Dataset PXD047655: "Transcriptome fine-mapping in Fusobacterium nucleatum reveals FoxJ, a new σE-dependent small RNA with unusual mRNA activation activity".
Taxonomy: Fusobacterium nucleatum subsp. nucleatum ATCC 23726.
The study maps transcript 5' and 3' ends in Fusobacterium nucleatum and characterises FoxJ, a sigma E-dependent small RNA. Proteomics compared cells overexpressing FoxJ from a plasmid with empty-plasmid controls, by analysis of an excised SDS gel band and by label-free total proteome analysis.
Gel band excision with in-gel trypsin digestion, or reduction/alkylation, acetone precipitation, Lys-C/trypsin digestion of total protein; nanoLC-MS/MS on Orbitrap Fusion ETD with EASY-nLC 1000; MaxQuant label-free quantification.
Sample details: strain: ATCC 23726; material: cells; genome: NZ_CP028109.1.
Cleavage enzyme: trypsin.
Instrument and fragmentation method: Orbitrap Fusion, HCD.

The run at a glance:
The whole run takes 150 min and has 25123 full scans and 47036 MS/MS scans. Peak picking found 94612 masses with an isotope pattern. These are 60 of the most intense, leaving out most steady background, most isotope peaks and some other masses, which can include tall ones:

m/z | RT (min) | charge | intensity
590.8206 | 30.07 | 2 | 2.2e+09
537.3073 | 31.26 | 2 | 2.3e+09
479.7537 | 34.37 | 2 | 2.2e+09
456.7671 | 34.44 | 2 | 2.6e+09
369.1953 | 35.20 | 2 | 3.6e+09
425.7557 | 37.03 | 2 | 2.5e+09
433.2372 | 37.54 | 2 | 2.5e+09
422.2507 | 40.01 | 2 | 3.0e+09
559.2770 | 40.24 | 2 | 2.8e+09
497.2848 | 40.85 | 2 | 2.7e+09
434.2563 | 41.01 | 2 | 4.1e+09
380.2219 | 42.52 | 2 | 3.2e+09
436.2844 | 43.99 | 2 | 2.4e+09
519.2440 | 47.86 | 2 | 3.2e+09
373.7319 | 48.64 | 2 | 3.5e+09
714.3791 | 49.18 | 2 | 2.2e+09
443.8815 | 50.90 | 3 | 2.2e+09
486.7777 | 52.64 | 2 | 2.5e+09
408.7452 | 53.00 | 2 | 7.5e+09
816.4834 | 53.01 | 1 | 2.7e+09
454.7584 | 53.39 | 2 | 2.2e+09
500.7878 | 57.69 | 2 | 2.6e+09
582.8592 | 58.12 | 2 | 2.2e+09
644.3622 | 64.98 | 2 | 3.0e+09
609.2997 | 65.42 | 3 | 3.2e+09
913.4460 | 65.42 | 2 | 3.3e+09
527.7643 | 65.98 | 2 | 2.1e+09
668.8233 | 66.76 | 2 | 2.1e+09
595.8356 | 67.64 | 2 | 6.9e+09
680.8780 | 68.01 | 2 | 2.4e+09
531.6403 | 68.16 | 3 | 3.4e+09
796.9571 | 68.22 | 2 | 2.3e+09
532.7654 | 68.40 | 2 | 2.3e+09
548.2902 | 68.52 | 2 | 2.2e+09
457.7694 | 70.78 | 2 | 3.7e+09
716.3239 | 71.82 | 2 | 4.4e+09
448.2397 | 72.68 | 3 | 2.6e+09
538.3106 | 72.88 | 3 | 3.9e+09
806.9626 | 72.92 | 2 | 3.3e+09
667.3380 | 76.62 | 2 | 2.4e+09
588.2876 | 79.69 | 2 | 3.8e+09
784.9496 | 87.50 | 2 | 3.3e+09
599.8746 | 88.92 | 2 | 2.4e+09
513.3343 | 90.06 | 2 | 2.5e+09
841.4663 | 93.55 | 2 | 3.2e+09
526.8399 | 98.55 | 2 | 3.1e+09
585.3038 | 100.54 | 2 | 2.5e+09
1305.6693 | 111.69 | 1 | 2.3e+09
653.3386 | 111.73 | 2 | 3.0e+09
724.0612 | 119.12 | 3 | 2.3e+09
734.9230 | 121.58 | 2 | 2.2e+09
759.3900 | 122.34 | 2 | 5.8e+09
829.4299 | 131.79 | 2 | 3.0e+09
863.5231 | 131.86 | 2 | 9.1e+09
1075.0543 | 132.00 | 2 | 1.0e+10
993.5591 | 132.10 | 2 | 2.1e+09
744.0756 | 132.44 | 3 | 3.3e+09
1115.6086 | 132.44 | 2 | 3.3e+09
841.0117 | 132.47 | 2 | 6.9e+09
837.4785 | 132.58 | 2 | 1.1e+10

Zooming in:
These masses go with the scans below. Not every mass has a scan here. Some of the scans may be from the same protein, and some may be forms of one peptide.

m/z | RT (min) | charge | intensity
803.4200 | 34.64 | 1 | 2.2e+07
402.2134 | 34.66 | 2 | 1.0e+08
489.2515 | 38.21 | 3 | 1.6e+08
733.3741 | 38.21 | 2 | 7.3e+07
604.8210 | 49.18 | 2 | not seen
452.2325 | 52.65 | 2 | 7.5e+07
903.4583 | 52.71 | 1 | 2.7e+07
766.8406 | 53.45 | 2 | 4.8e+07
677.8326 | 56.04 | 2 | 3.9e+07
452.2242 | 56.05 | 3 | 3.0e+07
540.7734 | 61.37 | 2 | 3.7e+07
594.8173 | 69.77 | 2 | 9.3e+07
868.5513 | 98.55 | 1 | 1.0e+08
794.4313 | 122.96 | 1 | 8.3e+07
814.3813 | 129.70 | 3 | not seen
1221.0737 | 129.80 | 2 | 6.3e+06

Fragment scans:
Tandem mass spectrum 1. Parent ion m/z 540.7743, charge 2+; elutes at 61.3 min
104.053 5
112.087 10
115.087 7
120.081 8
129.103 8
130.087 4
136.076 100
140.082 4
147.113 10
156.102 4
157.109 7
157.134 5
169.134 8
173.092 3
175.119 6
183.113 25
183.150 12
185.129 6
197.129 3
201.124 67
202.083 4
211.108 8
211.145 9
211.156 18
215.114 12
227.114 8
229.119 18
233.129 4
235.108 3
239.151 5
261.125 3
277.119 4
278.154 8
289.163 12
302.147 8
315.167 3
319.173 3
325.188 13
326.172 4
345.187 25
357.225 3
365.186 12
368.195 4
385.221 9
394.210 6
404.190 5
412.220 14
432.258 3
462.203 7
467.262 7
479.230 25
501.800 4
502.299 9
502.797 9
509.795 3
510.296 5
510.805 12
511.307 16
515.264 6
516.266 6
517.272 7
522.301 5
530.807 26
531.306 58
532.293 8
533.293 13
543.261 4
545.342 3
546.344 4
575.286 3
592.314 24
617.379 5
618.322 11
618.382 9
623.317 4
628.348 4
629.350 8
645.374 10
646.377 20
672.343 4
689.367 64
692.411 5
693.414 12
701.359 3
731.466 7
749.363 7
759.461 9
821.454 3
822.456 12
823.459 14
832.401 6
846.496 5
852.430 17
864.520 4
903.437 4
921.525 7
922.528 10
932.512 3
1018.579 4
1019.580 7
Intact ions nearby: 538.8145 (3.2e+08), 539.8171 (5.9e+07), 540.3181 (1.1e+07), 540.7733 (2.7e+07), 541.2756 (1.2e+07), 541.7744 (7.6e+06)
Best hit: EVYPLNSMK
Conf.: very high, 99%
Identified fragments: {"immonium M": 104.053, "y1-H2O": 129.103, "y1-NH3": 130.087, "immonium Y": 136.076, "y1": 147.113, "a2": 201.124, "b2-H2O": 211.108, "b2": 229.119, "y2-NH3": 261.125, "y2": 278.154, "int(LNS)": 315.167, "int(PLN)": 325.188, "y6 2+": 345.187, "y3": 365.186, "int(PLNS)": 412.220, "y4-NH3": 462.203, "y4": 479.230, "int(PLNSM)": 543.261, "y5-NH3": 575.286, "y5": 592.314, "y6-NH3": 672.343, "y6": 689.367, "y7": 852.430}

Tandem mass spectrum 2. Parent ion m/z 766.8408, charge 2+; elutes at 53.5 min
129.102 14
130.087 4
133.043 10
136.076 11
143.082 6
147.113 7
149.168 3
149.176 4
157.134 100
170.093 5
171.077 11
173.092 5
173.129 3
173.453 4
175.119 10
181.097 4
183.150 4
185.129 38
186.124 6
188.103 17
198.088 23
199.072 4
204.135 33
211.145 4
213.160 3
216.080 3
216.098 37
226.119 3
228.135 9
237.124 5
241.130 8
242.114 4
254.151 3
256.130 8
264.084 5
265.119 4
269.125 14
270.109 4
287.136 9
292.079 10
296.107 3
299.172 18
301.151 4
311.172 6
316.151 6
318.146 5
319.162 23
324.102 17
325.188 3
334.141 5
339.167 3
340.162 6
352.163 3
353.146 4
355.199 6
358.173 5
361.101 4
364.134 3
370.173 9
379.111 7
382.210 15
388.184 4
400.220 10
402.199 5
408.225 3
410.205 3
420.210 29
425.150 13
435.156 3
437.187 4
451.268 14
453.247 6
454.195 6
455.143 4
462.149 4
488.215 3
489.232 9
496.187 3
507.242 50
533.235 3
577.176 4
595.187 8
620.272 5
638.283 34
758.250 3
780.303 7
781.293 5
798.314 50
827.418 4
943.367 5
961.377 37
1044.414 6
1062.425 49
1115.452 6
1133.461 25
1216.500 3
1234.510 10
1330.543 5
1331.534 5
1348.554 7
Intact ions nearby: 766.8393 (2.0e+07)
Best hit: AINTATYC(+57.02)MSTDGK
Conf.: very high, 99%
Identified fragments: {"y1-H2O": 129.102, "y1-NH3": 130.087, "immonium C(cam)": 133.043, "immonium Y": 136.076, "y1": 147.113, "a2": 157.134, "int(TA)": 173.092, "b2": 185.129, "y2-H2O": 186.124, "int(NT-CO)": 188.103, "int(NT-H2O)": 198.088, "y2": 204.135, "int(NT)": 216.098, "int(IN)": 228.135, "int(TY-CO)": 237.124, "int(C(+57.02)M-CO)": 264.084, "int(TY)": 265.119, "int(NTA-H2O)": 269.125, "int(NTA)": 287.136, "int(C(+57.02)M)": 292.079, "int(YC(+57.02)-CO)": 296.107, "b3": 299.172, "y3-H2O": 301.151, "y3": 319.162, "int(YC(+57.02))": 324.102, "int(C(+57.02)MS-H2O)": 361.101, "int(C(+57.02)MS)": 379.111, "b4-H2O": 382.210, "int(NTAT)": 388.184, "b4": 400.220, "y4-H2O": 402.199, "y4": 420.210, "int(TYC(+57.02))": 425.150, "int(MSTD)": 435.156, "b5-H2O": 453.247, "int(YC(+57.02)M)": 455.143, "y5-H2O": 489.232, "int(ATYC(+57.02))": 496.187, "y5": 507.242, "y6-H2O": 620.272, "y6": 638.283, "y7-H2O": 780.303, "y7-NH3": 781.293, "y7": 798.314, "y8-H2O": 943.367, "y8": 961.377, "y9-H2O": 1044.414, "y9": 1062.425, "y10-H2O": 1115.452, "y10": 1133.461, "y11-H2O": 1216.500, "y11": 1234.510, "y12-H2O": 1330.543, "y12-NH3": 1331.534, "y12": 1348.554}

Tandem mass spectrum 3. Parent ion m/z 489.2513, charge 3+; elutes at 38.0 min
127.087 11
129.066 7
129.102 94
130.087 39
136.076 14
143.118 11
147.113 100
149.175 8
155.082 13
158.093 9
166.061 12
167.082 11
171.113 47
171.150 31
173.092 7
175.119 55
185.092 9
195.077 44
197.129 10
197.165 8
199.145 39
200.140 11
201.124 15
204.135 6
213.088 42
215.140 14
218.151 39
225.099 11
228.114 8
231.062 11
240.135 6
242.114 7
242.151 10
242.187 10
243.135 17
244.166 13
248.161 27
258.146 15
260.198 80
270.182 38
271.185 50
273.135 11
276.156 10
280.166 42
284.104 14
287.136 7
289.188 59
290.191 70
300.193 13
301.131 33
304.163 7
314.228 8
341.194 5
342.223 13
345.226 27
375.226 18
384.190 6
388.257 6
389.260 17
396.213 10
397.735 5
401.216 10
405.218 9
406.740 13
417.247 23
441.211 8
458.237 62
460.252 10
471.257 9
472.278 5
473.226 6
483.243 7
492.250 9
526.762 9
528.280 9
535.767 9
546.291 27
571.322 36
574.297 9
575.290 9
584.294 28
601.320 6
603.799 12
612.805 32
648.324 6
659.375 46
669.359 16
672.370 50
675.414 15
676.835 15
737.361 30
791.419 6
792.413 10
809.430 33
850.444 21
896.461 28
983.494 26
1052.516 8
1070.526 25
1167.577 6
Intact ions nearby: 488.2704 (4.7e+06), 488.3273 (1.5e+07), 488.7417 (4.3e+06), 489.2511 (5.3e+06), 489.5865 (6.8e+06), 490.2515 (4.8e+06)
Best hit: IGAGPSSSHTIGPER
Conf.: very high, 99%
Identified fragments: {"a2": 143.118, "y1-NH3": 158.093, "b2": 171.113, "y1": 175.119, "int(GPS)": 242.114, "b3": 242.151, "y2-NH3": 287.136, "y2": 304.163, "y3-NH3": 384.190, "y7-H2O 2+": 396.213, "y3": 401.216, "y7 2+": 405.218, "y4-NH3": 441.211, "y4": 458.237, "y9 2+": 492.250, "y10-H2O 2+": 526.762, "y10 2+": 535.767, "y5": 571.322, "y11-H2O 2+": 575.290, "y11 2+": 584.294, "y12-H2O 2+": 603.799, "y12 2+": 612.805, "y13 2+": 648.324, "y6": 672.370, "y14 2+": 676.835, "y7-H2O": 791.419, "y7": 809.430, "y8": 896.461, "y9": 983.494, "y10-H2O": 1052.516, "y10": 1070.526, "y11": 1167.577}

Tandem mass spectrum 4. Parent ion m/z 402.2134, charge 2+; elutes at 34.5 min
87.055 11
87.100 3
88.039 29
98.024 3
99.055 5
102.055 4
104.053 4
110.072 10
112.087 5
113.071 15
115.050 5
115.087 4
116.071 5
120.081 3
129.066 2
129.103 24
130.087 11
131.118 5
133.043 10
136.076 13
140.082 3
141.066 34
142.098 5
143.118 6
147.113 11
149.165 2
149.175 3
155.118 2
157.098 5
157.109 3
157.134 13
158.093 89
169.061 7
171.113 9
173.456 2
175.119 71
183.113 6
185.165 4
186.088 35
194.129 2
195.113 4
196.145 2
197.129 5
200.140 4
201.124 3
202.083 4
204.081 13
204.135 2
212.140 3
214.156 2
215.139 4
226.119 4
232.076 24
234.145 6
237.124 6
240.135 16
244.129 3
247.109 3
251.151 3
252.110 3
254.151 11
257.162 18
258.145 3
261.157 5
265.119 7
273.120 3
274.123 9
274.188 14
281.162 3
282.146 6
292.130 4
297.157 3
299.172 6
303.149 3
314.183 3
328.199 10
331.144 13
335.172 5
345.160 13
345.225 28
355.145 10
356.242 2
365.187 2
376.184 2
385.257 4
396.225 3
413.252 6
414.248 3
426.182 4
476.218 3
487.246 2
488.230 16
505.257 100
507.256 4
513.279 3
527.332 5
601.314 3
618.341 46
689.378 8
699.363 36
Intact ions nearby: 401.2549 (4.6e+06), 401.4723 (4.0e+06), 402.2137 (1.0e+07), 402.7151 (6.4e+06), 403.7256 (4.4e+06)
Best hit: NAIC(+57.02)AVR
Conf.: very high, 99%
Identified fragments: {"a1": 87.055, "immonium R-NH3": 112.087, "immonium C(cam)": 133.043, "int(AV-CO)": 143.118, "y1-H2O": 157.109, "a2": 158.093, "b2-NH3": 169.061, "int(AV)": 171.113, "y1": 175.119, "b2": 186.088, "int(C(+57.02)A-CO)": 204.081, "int(C(+57.02)A)": 232.076, "y2-NH3": 257.162, "int(IC(+57.02))": 274.123, "y2": 274.188, "b3-H2O": 281.162, "b3-NH3": 282.146, "b3": 299.172, "y3-NH3": 328.199, "int(C(+57.02)AV)": 331.144, "int(AIC(+57.02))": 345.160, "y3": 345.225, "y4-H2O": 487.246, "y4-NH3": 488.230, "y4": 505.257, "y5-NH3": 601.314, "y5": 618.341, "y6": 689.378}

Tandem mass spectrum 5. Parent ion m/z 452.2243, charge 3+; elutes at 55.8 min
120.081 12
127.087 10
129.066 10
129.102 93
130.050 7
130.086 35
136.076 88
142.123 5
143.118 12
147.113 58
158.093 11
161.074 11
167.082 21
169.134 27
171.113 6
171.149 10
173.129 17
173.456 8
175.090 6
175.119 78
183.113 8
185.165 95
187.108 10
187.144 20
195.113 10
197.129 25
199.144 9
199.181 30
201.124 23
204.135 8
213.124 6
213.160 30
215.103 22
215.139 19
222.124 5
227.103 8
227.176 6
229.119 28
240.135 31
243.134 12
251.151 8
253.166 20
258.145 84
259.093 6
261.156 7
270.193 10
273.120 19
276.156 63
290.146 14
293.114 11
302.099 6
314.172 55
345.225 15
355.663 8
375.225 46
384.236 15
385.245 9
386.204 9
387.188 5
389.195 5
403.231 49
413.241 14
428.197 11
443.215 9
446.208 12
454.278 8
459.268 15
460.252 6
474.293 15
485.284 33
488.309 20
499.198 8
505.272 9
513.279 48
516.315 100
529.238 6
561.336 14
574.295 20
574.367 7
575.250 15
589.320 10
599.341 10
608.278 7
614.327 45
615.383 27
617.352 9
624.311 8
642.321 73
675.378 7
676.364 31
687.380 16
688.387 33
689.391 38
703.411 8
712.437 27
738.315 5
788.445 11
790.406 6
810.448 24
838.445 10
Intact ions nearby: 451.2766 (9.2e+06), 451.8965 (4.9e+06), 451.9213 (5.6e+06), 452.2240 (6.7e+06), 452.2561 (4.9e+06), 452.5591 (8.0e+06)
Best hit: GMKEEYELVEK
Conf.: very high, 99%
Identified fragments: {"y1-H2O": 129.102, "y1-NH3": 130.086, "immonium Y": 136.076, "y1": 147.113, "a2": 161.074, "y2-H2O": 258.145, "y2": 276.156, "y3": 375.225, "int(KEE)": 387.188, "b4-H2O": 428.197, "b4": 446.208, "y4": 488.309, "b5": 575.250, "y5-H2O": 599.341, "y5": 617.352, "b6": 738.315}
Likely co-fragmented peptide: LRNEEPVILDR, 3+, precursor 451.92. Ions: y1 175.119, b2 270.193, y2 290.146, b3 384.236, y3 403.231, b4 513.279, y4 516.315, y5 615.383, b5 642.321, y6 712.437, b7 838.445

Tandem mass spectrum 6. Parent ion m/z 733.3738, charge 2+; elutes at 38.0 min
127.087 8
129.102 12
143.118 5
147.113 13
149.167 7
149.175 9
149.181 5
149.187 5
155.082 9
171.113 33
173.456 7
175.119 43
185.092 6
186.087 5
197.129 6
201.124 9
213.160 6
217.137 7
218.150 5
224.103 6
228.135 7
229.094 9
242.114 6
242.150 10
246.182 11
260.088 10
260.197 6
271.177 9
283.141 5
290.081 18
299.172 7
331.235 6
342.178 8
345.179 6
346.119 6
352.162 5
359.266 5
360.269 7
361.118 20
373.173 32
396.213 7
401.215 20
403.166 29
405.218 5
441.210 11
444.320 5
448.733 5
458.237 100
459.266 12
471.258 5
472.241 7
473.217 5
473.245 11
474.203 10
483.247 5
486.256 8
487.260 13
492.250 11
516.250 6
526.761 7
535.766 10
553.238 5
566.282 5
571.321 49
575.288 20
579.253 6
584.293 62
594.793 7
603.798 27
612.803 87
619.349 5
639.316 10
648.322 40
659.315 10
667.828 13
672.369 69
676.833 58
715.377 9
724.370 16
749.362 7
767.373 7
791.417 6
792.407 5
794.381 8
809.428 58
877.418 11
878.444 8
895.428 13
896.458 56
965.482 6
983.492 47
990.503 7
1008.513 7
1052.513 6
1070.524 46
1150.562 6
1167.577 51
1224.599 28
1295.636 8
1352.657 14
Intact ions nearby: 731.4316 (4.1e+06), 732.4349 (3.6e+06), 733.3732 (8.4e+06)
Same neutral mass as scan 3, in a different charge state and at about the same time. Recurring here: scan 3's y9 2+, y10, y10 2+, y11, y11 2+, y12 2+, y13 2+ and y14 2+.
Best hit: IGAGPSSSHTIGPER
Conf.: very high, 99%
Identified fragments: {"int(GP-CO)": 127.087, "a2": 143.118, "int(GP)": 155.082, "b2": 171.113, "y1": 175.119, "int(PS)": 185.092, "int(GAG)": 186.087, "int(GPS-H2O)": 224.103, "int(GPS)": 242.114, "b3": 242.150, "a4": 271.177, "int(GAGP)": 283.141, "b4": 299.172, "y7-H2O 2+": 396.213, "y3": 401.215, "y7 2+": 405.218, "y4-NH3": 441.210, "y8 2+": 448.733, "y4": 458.237, "y9 2+": 492.250, "y10-H2O 2+": 526.761, "y10 2+": 535.766, "y5": 571.321, "y11-H2O 2+": 575.288, "y11 2+": 584.293, "y12-H2O 2+": 603.798, "y12 2+": 612.803, "b8-H2O": 639.316, "y13 2+": 648.322, "y14-H2O 2+": 667.828, "y6": 672.369, "y14 2+": 676.833, "precursor-H2O 2+": 724.370, "y7-H2O": 791.417, "y7-NH3": 792.407, "b9": 794.381, "y7": 809.428, "b10-H2O": 877.418, "y8-H2O": 878.444, "b10": 895.428, "y8": 896.458, "y9-H2O": 965.482, "y9": 983.492, "b11-H2O": 990.503, "b11": 1008.513, "y10-H2O": 1052.513, "y10": 1070.524, "y11": 1167.577, "y12": 1224.599, "y13": 1295.636, "y14": 1352.657}

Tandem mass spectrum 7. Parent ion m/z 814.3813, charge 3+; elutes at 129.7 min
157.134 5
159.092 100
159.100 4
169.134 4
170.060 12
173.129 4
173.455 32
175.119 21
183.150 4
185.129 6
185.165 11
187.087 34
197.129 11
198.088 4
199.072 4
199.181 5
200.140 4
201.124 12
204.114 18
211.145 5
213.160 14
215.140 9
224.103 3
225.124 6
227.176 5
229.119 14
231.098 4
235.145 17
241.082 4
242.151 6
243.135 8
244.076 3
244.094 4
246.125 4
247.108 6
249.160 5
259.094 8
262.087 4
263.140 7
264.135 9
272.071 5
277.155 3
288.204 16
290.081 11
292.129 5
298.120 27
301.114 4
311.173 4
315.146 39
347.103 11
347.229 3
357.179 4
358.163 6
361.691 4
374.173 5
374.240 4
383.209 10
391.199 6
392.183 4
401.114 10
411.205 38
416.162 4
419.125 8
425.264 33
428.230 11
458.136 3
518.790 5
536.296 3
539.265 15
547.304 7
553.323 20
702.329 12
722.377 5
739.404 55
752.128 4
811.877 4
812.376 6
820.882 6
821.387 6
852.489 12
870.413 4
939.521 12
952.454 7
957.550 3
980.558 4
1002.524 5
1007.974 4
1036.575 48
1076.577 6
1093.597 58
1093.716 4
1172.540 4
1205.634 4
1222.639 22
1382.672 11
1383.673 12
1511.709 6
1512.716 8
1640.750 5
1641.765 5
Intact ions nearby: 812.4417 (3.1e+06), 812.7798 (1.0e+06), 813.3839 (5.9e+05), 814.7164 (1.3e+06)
Best hit: (-17.03)-QLWQYVEEC(+57.02)EGPSIWQHLR
Conf.: very high, 99%
Identified fragments: {"immonium W": 159.092, "int(SI-CO)": 173.129, "y1": 175.119, "a2": 197.129, "int(SI)": 201.124, "b2": 225.124, "int(VE)": 229.119, "int(EE-CO)": 231.098, "int(YV-CO)": 235.145, "int(EE-H2O)": 241.082, "int(EE)": 259.094, "int(EC(+57.02)-CO)": 262.087, "int(YV)": 263.140, "int(QY-CO)": 264.135, "int(EC(+57.02)-H2O)": 272.071, "y2": 288.204, "int(EC(+57.02))": 290.081, "int(QY)": 292.129, "int(WQ)": 315.146, "int(C(+57.02)EG)": 347.103, "int(VEE)": 358.163, "y5-NH3 2+": 361.691, "int(YVE-H2O)": 374.173, "a3": 383.209, "int(QYV)": 391.199, "int(YVE)": 392.183, "int(EEC(+57.02)-H2O)": 401.114, "b3": 411.205, "int(EEC(+57.02))": 419.125, "y3": 425.264, "int(LWQ)": 428.230, "y8 2+": 518.790, "y4-NH3": 536.296, "b4": 539.265, "y9 2+": 547.304, "y4": 553.323, "b5": 702.329, "y5-NH3": 722.377, "y5": 739.404, "y13-H2O 2+": 811.877, "y13-NH3 2+": 812.376, "y13 2+": 820.882, "y13 2+ isotope": 821.387, "y6": 852.489, "y14 2+": 870.413, "y7": 939.521, "y8": 1036.575, "y9-NH3": 1076.577, "y9": 1093.597, "y10": 1222.639, "y11": 1382.672, "y11 isotope": 1383.673, "y12": 1511.709, "y12 isotope": 1512.716, "y13": 1640.750, "y13 isotope": 1641.765}

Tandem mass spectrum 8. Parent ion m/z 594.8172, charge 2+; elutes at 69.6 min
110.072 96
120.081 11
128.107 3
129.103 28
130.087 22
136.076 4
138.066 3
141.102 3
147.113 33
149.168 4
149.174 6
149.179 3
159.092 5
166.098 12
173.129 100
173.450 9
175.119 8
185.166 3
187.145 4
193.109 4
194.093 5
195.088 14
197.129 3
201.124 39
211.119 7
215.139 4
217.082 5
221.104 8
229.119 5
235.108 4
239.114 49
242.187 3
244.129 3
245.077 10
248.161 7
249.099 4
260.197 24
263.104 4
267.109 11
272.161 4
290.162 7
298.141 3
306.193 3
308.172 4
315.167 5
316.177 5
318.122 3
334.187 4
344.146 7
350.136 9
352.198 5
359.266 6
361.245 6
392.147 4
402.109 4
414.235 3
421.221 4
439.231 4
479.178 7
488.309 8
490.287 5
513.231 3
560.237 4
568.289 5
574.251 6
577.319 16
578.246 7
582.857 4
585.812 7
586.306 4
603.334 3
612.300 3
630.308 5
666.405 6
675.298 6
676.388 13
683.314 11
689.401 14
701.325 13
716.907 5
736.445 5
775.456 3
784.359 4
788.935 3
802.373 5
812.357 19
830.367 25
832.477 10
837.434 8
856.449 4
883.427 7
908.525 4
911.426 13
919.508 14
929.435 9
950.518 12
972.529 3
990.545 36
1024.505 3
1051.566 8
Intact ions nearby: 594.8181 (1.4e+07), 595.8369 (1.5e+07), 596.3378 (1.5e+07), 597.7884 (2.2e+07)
Best hit: HTISFDEVIK
Conf.: very high, 99%
Identified fragments: {"immonium H": 110.072, "immonium F": 120.081, "y1-H2O": 129.103, "y1-NH3": 130.087, "y1": 147.113, "int(IS-CO)": 173.129, "int(TI-CO)": 187.145, "int(TI-H2O)": 197.129, "int(IS)": 201.124, "a2": 211.119, "int(TI)": 215.139, "int(DE-CO)": 217.082, "b2-H2O": 221.104, "int(EV)": 229.119, "int(SF)": 235.108, "b2": 239.114, "y2-H2O": 242.187, "int(DE)": 245.077, "y2": 260.197, "int(FD)": 263.104, "b3-H2O": 334.187, "int(DEV)": 344.146, "int(SFD)": 350.136, "b3": 352.198, "y3": 359.266, "int(FDE)": 392.147, "b4-H2O": 421.221, "b4": 439.231, "int(SFDE)": 479.178, "y4": 488.309, "b5-H2O": 568.289, "precursor-H2O 2+": 585.812, "y5": 603.334, "b6-H2O": 683.314, "b6": 701.325, "a7": 802.373, "b7-H2O": 812.357, "b7": 830.367, "y7": 837.434, "b8-H2O": 911.426, "b8": 929.435, "y8": 950.518, "b9-H2O": 1024.505, "y9": 1051.566}

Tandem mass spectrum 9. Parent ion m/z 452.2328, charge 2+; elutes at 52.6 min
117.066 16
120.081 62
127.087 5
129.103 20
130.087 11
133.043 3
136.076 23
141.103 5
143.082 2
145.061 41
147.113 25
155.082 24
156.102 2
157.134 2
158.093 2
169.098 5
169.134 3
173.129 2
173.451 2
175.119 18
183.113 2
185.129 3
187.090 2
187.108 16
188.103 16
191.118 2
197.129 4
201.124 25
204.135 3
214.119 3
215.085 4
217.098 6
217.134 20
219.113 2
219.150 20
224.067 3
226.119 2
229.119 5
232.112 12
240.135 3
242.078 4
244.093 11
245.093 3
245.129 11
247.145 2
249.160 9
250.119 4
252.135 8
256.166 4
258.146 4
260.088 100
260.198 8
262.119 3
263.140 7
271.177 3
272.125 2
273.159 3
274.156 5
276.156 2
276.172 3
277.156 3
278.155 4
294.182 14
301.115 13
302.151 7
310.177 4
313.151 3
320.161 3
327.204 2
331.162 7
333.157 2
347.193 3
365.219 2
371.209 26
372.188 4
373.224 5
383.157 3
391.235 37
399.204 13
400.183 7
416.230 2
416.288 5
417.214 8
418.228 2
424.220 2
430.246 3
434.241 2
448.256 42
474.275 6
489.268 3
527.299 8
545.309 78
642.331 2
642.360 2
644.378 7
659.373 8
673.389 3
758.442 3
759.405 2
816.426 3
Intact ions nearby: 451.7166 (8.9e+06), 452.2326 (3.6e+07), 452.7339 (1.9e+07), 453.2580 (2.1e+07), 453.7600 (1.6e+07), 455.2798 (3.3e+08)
Best hit: SGDVPGPFK
Conf.: very high, 99%
Identified fragments: {"a2": 117.066, "immonium F": 120.081, "int(PG-CO)": 127.087, "y1-H2O": 129.103, "y1-NH3": 130.087, "b2": 145.061, "y1": 147.113, "int(PG)": 155.082, "int(VP-CO)": 169.134, "int(VP)": 197.129, "int(PF-CO)": 217.134, "b3-H2O": 242.078, "int(PF)": 245.129, "int(PGP)": 252.135, "b3": 260.088, "int(GDV)": 272.125, "y5 2+": 273.159, "y2-H2O": 276.172, "y2-NH3": 277.156, "y2": 294.182, "int(GPF)": 302.151, "y3-H2O": 373.224, "y3": 391.235, "int(PGPF)": 399.204, "y4-H2O": 430.246, "y4": 448.256, "y5": 545.309, "y6": 644.378, "y7": 759.405, "y8": 816.426}

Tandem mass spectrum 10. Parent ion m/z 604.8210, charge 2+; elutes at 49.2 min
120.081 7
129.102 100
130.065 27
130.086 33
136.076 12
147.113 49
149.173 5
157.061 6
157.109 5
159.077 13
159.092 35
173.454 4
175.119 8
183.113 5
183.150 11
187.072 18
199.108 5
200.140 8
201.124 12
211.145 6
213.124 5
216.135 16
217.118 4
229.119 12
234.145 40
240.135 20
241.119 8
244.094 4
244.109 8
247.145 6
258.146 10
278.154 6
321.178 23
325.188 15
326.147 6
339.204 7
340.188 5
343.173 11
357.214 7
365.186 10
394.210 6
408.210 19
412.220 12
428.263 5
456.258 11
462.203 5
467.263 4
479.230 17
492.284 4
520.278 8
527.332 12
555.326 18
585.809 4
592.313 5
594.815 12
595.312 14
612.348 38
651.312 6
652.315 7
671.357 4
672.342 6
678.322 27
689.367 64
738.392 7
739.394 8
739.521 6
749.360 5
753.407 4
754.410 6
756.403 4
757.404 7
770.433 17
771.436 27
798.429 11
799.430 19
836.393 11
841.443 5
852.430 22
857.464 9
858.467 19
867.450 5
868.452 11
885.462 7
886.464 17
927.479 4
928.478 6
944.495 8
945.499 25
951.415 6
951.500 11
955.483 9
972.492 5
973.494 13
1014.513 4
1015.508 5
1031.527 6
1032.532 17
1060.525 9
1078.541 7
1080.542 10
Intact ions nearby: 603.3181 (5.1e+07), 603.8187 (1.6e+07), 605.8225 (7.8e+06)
Compared with scan 1, the neutral mass is about 128.09 Da heavier. Shared peaks include that scan's y1, y2, y3, y4, y5, y6 and y7. Moved by the same mass: that scan's b2 to 357.214 (b3 here).
Best hit: KEVYPLNSMK
Conf.: very high, 99%
Identified fragments: {"y1-H2O": 129.102, "y1-NH3": 130.086, "immonium Y": 136.076, "y1": 147.113, "b2-H2O": 240.135, "b2-NH3": 241.119, "b2": 258.146, "y2": 278.154, "int(PLN)": 325.188, "b3-H2O": 339.204, "b3-NH3": 340.188, "b3": 357.214, "y3": 365.186, "int(PLNS)": 412.220, "y4-NH3": 462.203, "y4": 479.230, "a4": 492.284, "b4": 520.278, "y5": 592.313, "y6-H2O": 671.357, "y6-NH3": 672.342, "y6": 689.367, "y7": 852.430, "y8": 951.500, "y9": 1080.542}
Likely co-fragmented peptide: RGELVGWSSSK, 2+, precursor 603.32. Ions: y2 234.145, y3 321.178, b3 343.173, y4 408.210, b4 456.258, b5 555.326, b6 612.348, y6 651.312, b7 798.429, b8 885.462, b9 972.492

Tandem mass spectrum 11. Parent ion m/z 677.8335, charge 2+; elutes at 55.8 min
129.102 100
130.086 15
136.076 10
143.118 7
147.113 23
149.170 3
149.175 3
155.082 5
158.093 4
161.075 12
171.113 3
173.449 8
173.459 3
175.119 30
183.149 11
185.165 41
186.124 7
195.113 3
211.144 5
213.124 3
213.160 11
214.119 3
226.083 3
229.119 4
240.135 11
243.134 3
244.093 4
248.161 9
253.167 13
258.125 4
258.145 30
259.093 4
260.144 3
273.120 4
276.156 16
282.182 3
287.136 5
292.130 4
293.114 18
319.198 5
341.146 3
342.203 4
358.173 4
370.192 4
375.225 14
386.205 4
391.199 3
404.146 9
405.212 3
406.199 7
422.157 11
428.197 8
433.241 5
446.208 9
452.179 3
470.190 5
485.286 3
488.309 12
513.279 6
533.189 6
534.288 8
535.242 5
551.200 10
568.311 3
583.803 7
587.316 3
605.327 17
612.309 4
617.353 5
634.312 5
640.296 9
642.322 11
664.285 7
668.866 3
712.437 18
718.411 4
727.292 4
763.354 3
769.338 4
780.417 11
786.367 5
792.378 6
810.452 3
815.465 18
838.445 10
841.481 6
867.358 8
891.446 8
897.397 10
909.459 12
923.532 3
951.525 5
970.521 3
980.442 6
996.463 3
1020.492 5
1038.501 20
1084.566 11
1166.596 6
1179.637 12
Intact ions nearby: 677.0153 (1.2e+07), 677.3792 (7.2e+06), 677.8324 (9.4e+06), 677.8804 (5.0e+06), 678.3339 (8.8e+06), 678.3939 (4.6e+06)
The same neutral mass as scan 5, in a different charge state and at about the same time. Recurring here: that scan's b4, y1, y2, y3, y4 and y5.
Best hit: GMKEEYELVEK
Conf.: very high, 99%
Identified fragments: {"y1-H2O": 129.102, "y1-NH3": 130.086, "immonium Y": 136.076, "y1": 147.113, "a2": 161.075, "y2-H2O": 258.145, "y2": 276.156, "int(ELV)": 342.203, "y3": 375.225, "int(EEY-H2O)": 404.146, "int(YEL)": 406.199, "int(EEY)": 422.157, "b4-H2O": 428.197, "b4": 446.208, "y4": 488.309, "int(EYEL)": 535.242, "int(EEYE)": 551.200, "y9 2+": 583.803, "y5": 617.353, "y6": 780.417, "b7": 867.358, "y7-H2O": 891.446, "y7": 909.459, "b8": 980.442, "y8-H2O": 1020.492, "y8": 1038.501, "y9": 1166.596}

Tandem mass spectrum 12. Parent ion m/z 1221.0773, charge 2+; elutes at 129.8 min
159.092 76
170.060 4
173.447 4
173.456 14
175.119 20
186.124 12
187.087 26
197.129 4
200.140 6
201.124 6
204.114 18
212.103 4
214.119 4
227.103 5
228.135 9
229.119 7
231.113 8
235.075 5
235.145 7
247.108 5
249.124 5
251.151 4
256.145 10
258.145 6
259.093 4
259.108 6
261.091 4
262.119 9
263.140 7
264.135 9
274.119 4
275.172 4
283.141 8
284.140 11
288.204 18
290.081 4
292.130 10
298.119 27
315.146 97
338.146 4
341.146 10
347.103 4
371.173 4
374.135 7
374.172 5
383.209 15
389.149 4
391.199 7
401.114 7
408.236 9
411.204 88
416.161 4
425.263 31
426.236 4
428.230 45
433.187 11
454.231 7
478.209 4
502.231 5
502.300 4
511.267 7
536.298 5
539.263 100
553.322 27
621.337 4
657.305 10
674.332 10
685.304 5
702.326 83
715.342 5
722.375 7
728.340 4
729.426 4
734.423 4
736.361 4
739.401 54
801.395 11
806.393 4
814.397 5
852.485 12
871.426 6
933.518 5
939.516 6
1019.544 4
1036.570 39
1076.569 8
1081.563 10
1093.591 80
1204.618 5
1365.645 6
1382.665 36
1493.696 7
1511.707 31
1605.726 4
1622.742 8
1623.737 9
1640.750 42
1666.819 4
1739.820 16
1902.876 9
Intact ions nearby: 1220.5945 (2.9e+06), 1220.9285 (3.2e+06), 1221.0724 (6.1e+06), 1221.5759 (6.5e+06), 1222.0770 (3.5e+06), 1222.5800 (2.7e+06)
The same neutral mass as scan 7, in a different charge state and at about the same time. The peaks in common include that scan's y5, y6, y7, y8, y9, y11, y12 and y13.
Best hit: (-17.03)-QLWQYVEEC(+57.02)EGPSIWQHLR
Conf.: very high, 98%
Identified fragments: {"immonium W": 159.092, "y1": 175.119, "a2": 197.129, "int(SI)": 201.124, "int(VE)": 229.119, "int(YV-CO)": 235.145, "int(HL)": 251.151, "int(EE)": 259.093, "int(YV)": 263.140, "int(QY-CO)": 264.135, "y2": 288.204, "int(EC(+57.02))": 290.081, "int(QY)": 292.130, "int(WQ)": 315.146, "int(C(+57.02)EG)": 347.103, "a3": 383.209, "int(QYV)": 391.199, "y3-NH3": 408.236, "b3": 411.204, "y3": 425.263, "int(LWQ)": 428.230, "int(WQY)": 478.209, "a4": 511.267, "y4-NH3": 536.298, "b4": 539.263, "y4": 553.322, "a5": 674.332, "b5-NH3": 685.304, "b5": 702.326, "y5-NH3": 722.375, "y5": 739.401, "b6": 801.395, "y6": 852.485, "y7": 939.516, "y8-NH3": 1019.544, "y8": 1036.570, "y9-NH3": 1076.569, "y9": 1093.591, "y10-H2O": 1204.618, "y11-NH3": 1365.645, "y11": 1382.665, "y12-H2O": 1493.696, "y12": 1511.707, "y13-H2O": 1622.742, "y13-NH3": 1623.737, "y13": 1640.750, "y14": 1739.820, "y15": 1902.876}

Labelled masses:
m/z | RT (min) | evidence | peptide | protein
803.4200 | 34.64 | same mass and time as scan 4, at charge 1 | NAIC(+57.02)AVR | sdaA
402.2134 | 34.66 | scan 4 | NAIC(+57.02)AVR | sdaA
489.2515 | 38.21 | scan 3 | IGAGPSSSHTIGPER | sdaA
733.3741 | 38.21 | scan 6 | IGAGPSSSHTIGPER | sdaA
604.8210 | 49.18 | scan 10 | KEVYPLNSMK | sdaA
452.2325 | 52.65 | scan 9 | SGDVPGPFK | sdaA
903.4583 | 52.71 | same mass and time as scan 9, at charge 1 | SGDVPGPFK | sdaA
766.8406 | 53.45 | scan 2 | AINTATYC(+57.02)MSTDGK | sdaA
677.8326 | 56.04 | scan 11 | GMKEEYELVEK | sdaA
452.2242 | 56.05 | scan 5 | GMKEEYELVEK | sdaA
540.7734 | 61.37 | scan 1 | EVYPLNSMK | sdaA
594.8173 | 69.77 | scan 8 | HTISFDEVIK | sdaA
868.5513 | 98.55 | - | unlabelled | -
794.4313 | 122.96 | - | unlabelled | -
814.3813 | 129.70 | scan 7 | (-17.03)-QLWQYVEEC(+57.02)EGPSIWQHLR | sdaA
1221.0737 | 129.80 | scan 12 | (-17.03)-QLWQYVEEC(+57.02)EGPSIWQHLR | sdaA

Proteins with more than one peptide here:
- Scans 1, 2, 3, 4, 5, 6, 7, 8, 9, 10, 11 and 12: 9 peptides of L-serine ammonia-lyase (sdaA, D5RCJ4). These scans cover residues 10-24, 124-133, 145-163, 180-188, 248-258 and 344-374 of its 408 residues.